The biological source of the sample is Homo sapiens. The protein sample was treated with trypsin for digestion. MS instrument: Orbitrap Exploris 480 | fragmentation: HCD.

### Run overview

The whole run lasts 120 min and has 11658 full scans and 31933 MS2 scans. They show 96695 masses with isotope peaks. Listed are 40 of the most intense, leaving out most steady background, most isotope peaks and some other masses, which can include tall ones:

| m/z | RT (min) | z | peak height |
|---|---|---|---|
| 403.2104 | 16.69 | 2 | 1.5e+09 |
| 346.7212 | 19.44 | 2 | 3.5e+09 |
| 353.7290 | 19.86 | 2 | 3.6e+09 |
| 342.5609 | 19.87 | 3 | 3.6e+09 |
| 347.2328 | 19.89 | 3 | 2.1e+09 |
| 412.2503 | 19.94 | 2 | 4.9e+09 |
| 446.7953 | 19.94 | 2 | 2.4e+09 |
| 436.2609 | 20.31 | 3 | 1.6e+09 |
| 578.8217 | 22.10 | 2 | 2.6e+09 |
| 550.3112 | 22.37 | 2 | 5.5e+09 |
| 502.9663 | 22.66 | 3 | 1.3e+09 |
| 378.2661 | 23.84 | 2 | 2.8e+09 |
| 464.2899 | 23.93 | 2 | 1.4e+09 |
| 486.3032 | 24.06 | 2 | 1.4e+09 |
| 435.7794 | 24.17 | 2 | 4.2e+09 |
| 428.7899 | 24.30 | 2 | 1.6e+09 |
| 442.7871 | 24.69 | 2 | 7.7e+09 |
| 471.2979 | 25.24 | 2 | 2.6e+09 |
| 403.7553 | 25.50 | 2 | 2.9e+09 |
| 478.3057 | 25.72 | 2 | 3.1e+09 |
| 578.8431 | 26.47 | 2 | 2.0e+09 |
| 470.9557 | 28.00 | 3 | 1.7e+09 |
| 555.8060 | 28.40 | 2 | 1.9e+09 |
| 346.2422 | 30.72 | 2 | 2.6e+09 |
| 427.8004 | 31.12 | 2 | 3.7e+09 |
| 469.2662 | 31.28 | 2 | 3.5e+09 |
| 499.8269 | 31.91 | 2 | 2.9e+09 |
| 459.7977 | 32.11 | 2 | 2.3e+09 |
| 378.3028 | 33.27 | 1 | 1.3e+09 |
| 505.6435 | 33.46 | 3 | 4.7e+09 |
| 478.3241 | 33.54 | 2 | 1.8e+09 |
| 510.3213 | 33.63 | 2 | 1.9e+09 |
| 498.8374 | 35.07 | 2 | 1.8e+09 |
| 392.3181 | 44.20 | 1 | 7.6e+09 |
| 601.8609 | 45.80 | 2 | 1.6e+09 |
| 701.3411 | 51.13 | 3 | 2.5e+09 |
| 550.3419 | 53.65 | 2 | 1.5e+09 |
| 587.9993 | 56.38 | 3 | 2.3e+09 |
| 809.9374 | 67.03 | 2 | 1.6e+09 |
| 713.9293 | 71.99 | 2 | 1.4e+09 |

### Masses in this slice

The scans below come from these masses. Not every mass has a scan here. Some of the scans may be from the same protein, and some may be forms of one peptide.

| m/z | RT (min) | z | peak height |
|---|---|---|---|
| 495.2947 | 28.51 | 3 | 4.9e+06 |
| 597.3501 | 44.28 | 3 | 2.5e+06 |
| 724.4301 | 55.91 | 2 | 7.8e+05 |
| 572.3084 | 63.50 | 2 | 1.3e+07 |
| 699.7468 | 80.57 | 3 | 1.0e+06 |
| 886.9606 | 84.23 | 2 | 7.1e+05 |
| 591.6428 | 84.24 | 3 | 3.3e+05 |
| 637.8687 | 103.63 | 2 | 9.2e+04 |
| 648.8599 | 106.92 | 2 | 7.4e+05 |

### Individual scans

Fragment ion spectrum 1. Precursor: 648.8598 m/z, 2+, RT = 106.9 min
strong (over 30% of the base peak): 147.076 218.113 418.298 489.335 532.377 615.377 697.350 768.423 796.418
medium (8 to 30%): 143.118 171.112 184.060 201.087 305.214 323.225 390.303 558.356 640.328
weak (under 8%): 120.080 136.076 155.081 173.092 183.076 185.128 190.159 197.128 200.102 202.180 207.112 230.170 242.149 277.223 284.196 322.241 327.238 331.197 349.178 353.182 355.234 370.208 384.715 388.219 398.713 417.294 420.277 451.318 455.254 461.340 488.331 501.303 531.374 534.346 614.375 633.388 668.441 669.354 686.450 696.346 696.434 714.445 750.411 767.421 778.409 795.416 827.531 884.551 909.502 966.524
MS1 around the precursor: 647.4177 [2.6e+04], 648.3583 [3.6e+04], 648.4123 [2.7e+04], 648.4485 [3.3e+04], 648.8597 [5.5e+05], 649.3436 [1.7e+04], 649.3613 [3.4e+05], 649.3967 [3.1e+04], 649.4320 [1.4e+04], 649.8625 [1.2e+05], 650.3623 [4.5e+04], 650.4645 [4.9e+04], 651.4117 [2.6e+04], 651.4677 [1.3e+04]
Hits:
* (tmtpro)-LAC(triox)GVIGIAQ | very likely
From: Superoxide dismutase [Cu-Zn] (SOD1, P00441)
Peak identities: 147.076 = y1, 218.113 = y2, 489.335 = b2, 418.298 = b1, 697.350 = b4, 796.418 = b5, 768.423 = a5, 201.087 = y2-NH3, 640.328 = b3, 390.303 = a1, 143.118 = internal-IG-CO, 305.214 = tag ion, 171.112 = internal-IG, 909.502 = b6, 242.149 = internal-GIA, 200.102 = y2-H2O, 284.196 = internal-IGI, 966.524 = b7, 461.340 = a2, 669.354 = a4, 388.219 = y4, 370.208 = y4-H2O, 355.234 = internal-IGIA, 331.197 = y3, 501.303 = y5, 185.128 = internal-IA, 778.409 = b5-H2O

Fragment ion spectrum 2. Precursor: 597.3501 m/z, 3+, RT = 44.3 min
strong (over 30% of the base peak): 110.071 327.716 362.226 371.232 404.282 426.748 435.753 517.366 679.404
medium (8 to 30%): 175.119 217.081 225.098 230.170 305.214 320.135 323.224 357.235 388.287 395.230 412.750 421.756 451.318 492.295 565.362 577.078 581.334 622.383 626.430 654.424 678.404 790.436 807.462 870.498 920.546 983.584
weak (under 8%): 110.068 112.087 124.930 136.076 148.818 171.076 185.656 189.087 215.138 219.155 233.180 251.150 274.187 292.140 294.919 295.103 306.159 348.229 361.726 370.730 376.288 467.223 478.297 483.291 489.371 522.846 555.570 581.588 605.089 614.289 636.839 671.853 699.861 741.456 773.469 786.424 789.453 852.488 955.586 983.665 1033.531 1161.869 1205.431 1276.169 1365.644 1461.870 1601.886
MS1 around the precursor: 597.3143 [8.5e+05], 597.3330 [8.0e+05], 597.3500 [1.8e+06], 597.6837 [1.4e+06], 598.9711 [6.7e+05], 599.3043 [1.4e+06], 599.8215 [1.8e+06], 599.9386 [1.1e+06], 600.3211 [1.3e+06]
Hits:
* (tmtpro)-VIHSELQGGNK(tmtpro) | near certain
From: CD109 antigen (CD109, Q6YHK3)
Peak identities: 110.071 = imm(H), 517.366 = b2, 679.404 = y4, 435.753 = b5^2, 327.716 = b3^2, 426.748 = b5-H2O^2, 371.232 = b4^2, 404.282 = b1, 362.226 = b4-H2O^2, 305.214 = tag ion, 622.383 = y3, 807.462 = y5, 654.424 = b3, 451.318 = y1, 790.436 = y5-NH3, 626.430 = a3, 920.546 = y6, 492.295 = b6^2, 870.498 = b5, 565.362 = y2, 217.081 = internal-SE, 225.098 = internal-HS, 983.584 = b6, 741.456 = b4, 376.288 = a1, 189.087 = internal-SE-CO, 467.223 = internal-IHSE, 251.150 = internal-IH, 483.291 = b6-H2O^2, 489.371 = a2, 852.488 = b5-H2O, 955.586 = a6

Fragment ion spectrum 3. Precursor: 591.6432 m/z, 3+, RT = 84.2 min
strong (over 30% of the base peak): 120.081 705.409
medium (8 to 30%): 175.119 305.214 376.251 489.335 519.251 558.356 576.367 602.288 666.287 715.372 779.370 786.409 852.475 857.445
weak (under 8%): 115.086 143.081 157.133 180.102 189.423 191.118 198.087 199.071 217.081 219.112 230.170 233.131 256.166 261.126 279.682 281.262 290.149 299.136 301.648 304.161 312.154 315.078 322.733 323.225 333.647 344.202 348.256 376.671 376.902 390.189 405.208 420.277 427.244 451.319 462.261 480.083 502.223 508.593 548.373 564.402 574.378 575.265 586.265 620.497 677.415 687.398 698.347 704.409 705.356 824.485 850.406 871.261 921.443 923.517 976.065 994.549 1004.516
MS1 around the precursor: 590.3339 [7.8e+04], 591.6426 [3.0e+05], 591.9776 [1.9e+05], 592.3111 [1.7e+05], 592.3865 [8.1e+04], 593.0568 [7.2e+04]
Hits:
* (tmtpro)-ALSEFAALM(ox)NTER | near certain
From: CD109 antigen (CD109, Q6YHK3)
Peak identities: 120.081 = imm(F), 705.409 = b4, 786.409 = y7-CH4SO, 715.372 = y6-CH4SO, 602.288 = y5-CH4SO, 489.335 = b2, 576.367 = b3, 376.251 = b1, 857.445 = y8-CH4SO, 666.287 = y5, 852.475 = b5, 558.356 = b3-H2O, 175.119 = y1, 519.251 = y4, 305.214 = tag ion, 779.370 = y6, 687.398 = b4-H2O, 850.406 = y7, 677.415 = a4, 1004.516 = y9-CH4SO, 199.071 = internal-SE-H2O, 923.517 = b6, 921.443 = y8, 219.112 = internal-FA, 217.081 = internal-SE, 994.549 = b7, 191.118 = internal-FA-CO, 824.485 = a5, 304.161 = y2, 348.256 = a1, 115.086 = internal-AA-CO, 390.189 = y6^2, 405.208 = y3, 502.223 = y4-NH3, 261.126 = internal-LM(ox), 290.149 = internal-FAA, 548.373 = a3, 143.081 = internal-AA, 333.647 = y5^2, 233.131 = internal-LM(ox)-CO, 256.166 = internal-AAL, 301.648 = y5-CH4SO^2

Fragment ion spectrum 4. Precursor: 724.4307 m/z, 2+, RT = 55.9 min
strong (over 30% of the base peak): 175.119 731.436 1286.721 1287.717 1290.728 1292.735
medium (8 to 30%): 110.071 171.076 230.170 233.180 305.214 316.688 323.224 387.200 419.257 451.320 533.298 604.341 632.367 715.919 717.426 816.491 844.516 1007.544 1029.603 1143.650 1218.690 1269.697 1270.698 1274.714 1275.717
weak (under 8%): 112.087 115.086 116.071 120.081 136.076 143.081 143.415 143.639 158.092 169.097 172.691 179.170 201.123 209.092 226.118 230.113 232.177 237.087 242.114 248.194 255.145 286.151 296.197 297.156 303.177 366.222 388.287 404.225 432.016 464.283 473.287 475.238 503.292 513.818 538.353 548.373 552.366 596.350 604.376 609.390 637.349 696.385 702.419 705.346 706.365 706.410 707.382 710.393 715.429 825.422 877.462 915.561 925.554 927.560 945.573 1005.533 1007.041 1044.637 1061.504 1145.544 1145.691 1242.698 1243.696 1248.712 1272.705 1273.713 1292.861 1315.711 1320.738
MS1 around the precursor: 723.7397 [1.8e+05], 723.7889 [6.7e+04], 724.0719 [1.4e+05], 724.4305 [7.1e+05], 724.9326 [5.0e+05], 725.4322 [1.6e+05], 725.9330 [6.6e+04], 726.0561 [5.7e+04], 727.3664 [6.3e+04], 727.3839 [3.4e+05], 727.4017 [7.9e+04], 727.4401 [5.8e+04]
Hits:
* (tmtpro)-NNVVITVTQR | near certain
From: CD109 antigen (CD109, Q6YHK3)
Peak identities: 175.119 = y1, 731.436 = b4, 632.367 = b3, 305.214 = tag ion, 715.919 = prec-NH3^2, 844.516 = b5, 816.491 = y7, 533.298 = b2, 1029.603 = y9, 717.426 = y6, 604.341 = y5, 419.257 = b1, 387.200 = y3-NH3, 915.561 = y8, 158.092 = y1-NH3, 927.560 = b6-H2O, 604.376 = a3, 404.225 = y3, 286.151 = y2-NH3, 1044.637 = b7, 945.573 = b6, 1145.691 = b8, 503.292 = y4, 303.177 = y2, 112.087 = imm(R-NH3), 715.429 = prec-H2O^2

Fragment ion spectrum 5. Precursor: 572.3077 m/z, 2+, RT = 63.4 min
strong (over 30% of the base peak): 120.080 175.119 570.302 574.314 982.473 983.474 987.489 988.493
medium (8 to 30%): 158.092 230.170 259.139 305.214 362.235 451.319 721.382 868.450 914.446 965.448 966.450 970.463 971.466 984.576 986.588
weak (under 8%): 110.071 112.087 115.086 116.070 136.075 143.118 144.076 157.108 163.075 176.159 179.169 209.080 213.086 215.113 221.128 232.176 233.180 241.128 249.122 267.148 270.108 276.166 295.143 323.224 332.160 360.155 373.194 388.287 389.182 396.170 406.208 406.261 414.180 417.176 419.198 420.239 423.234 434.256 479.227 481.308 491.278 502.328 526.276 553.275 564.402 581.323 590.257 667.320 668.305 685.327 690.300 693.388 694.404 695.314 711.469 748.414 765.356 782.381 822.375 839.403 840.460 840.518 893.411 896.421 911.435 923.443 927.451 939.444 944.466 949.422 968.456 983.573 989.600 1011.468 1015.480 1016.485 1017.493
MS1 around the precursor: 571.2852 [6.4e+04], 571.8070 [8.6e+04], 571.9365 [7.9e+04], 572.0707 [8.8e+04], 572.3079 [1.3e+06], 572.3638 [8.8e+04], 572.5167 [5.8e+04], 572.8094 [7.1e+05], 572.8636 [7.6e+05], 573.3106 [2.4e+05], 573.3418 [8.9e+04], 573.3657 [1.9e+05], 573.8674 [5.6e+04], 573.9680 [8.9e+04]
Hits:
* (tmtpro)-GPDFFTR | near certain
From: Azurocidin (AZU1, P20160)
Peak identities: 570.302 = y4, 120.080 = imm(F), 574.314 = b3, 175.119 = y1, 721.382 = b4, 259.139 = y2-NH3, 305.214 = tag ion, 362.235 = b1, 158.092 = y1-NH3, 868.450 = b5, 360.155 = internal-PDF, 840.460 = a5, 782.381 = y6, 112.087 = imm(R-NH3), 406.208 = y3-NH3, 276.166 = y2, 693.388 = a4, 668.305 = y5-NH3, 765.356 = y6-NH3, 423.234 = y3, 553.275 = y4-NH3, 685.327 = y5, 157.108 = y1-H2O, 667.320 = y5-H2O

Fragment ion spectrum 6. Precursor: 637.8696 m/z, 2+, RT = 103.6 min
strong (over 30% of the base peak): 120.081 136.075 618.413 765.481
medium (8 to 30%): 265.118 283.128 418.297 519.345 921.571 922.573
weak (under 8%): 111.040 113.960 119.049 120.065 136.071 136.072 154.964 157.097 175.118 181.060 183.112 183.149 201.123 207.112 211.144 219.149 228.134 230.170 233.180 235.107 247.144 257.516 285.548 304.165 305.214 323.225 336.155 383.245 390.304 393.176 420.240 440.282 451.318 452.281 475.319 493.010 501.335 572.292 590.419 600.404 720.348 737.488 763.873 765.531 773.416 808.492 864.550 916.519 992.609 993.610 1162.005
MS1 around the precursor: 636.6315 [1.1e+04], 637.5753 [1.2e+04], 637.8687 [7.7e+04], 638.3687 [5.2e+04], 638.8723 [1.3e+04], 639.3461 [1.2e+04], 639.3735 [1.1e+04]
Hits:
* (tmtpro)-LTVFVGAYT | near certain
From: EGF-containing fibulin-like extracellular matrix protein 2 (EFEMP2, O95967)
Peak identities: 136.075 = imm(Y), 765.481 = b4, 120.081 = imm(F), 618.413 = b3, 519.345 = b2, 418.297 = b1, 921.571 = b6, 283.128 = y2, 265.118 = y2-H2O, 600.404 = b3-H2O, 305.214 = tag ion, 864.550 = b5, 993.610 = b7 iso1, 992.609 = b7, 590.419 = a3, 390.304 = a1, 219.149 = internal-VF-CO, 228.134 = internal-VGA, 207.112 = internal-AY-CO, 157.097 = internal-VG, 501.335 = b2-H2O, 247.144 = internal-VF, 737.488 = a4, 304.165 = internal-FVG, 393.176 = y4-H2O, 235.107 = internal-AY, 120.065 = y1, 336.155 = y3-H2O, 201.123 = internal-TV, 183.112 = internal-TV-H2O

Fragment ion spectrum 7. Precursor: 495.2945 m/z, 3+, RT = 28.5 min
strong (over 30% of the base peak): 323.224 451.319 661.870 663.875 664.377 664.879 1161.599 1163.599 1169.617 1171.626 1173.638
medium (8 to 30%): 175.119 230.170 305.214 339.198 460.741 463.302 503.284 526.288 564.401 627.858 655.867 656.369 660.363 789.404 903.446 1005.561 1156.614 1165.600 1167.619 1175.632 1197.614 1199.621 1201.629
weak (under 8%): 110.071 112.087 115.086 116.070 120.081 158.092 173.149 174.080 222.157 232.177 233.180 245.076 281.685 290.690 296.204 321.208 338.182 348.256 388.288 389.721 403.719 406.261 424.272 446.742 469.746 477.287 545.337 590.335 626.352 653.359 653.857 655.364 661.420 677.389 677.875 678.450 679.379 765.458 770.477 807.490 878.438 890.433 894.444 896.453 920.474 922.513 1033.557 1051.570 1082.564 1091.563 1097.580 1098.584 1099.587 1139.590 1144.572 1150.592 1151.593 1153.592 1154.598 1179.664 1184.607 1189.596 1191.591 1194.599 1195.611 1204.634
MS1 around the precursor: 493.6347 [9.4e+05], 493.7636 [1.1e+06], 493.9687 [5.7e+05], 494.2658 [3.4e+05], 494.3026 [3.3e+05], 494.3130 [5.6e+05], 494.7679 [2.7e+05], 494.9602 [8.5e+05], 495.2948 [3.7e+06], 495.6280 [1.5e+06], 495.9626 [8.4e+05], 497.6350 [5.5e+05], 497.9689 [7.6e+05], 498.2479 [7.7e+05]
Hits:
* (tmtpro)-TRDENIK(tmtpro) | very likely
From: CD109 antigen (CD109, Q6YHK3)
Peak identities: 451.319 = y1, 305.214 = tag ion, 660.363 = b3-NH3, 903.446 = b5-NH3, 789.404 = b4-NH3, 339.198 = b3^2, 564.401 = y2, 460.741 = b5^2, 1005.561 = a6, 403.719 = b4^2, 678.450 = y3, 920.474 = b5, 406.261 = b1, 545.337 = b2-NH3, 922.513 = y5, 1033.557 = b6, 661.420 = y3-NH3, 112.087 = imm(R-NH3), 677.389 = b3, 807.490 = y4, 281.685 = b2^2

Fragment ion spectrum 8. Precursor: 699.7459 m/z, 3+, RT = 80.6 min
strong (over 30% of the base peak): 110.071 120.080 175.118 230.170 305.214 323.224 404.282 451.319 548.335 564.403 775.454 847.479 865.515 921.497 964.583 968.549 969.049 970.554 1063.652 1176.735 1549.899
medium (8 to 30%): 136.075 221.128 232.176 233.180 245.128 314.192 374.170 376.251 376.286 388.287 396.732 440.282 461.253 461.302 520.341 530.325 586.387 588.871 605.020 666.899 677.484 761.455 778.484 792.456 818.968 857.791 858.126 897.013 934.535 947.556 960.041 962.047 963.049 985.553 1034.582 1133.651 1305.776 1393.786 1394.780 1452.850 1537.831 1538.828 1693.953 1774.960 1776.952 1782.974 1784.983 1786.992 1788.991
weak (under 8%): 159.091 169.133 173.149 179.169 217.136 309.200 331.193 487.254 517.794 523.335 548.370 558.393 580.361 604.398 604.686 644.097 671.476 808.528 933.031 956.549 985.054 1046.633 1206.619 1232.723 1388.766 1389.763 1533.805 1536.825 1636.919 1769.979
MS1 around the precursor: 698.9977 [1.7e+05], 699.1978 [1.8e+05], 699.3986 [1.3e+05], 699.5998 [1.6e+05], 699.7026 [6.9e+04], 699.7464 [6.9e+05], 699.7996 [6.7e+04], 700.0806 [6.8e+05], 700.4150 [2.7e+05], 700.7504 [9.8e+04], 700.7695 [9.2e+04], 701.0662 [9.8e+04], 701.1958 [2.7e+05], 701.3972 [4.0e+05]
Hits:
* (tmtpro)-VGSPFELVVSGNK(tmtpro)R | near certain
From: CD109 antigen (CD109, Q6YHK3)
Peak identities: 548.335 = b3, 964.583 = y6, 921.497 = b6, 404.282 = b1, 1549.899 = y11, 865.515 = y5, 305.214 = tag ion, 1063.652 = y7, 847.479 = y13^2, 175.118 = y1, 775.454 = y11^2, 120.080 = imm(F), 1176.735 = y8, 1034.582 = b7, 792.456 = b5, 1693.953 = y13, 376.286 = a1, 374.170 = internal-PFE, 461.302 = b2, 778.484 = y4, 947.556 = y6-NH3, 1305.776 = y9, 530.325 = b3-H2O, 588.871 = y8^2, 1133.651 = b8, 520.341 = a3, 818.968 = y12^2, 1452.850 = y10, 245.128 = internal-PF, 761.455 = y4-NH3, 487.254 = internal-PFEL, 580.361 = y8-NH3^2, 1232.723 = b9, 1636.919 = y12, 1046.633 = y7-NH3

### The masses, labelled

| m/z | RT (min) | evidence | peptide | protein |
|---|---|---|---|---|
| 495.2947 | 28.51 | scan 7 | (tmtpro)-TRDENIK(tmtpro) | CD109 |
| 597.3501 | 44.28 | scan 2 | (tmtpro)-VIHSELQGGNK(tmtpro) | CD109 |
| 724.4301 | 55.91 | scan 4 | (tmtpro)-NNVVITVTQR | CD109 |
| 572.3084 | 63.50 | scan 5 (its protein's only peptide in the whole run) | (tmtpro)-GPDFFTR | AZU1 (rests on one peptide) |
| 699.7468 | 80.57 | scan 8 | (tmtpro)-VGSPFELVVSGNK(tmtpro)R | CD109 |
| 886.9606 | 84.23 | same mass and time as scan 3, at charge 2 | (tmtpro)-ALSEFAALM(ox)NTER | CD109 |
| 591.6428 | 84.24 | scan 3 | (tmtpro)-ALSEFAALM(ox)NTER | CD109 |
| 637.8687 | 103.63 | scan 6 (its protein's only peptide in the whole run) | (tmtpro)-LTVFVGAYT | EFEMP2 (rests on one peptide) |
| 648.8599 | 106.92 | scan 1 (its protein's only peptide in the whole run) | (tmtpro)-LAC(triox)GVIGIAQ | SOD1 (rests on one peptide) |

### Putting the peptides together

- Scans 2, 3, 4, 7 and 8: 5 peptides of CD109 antigen (CD109, Q6YHK3). These scans cover residues 387-396, 472-492, 1033-1043 and 1190-1202 of its 1445 residues.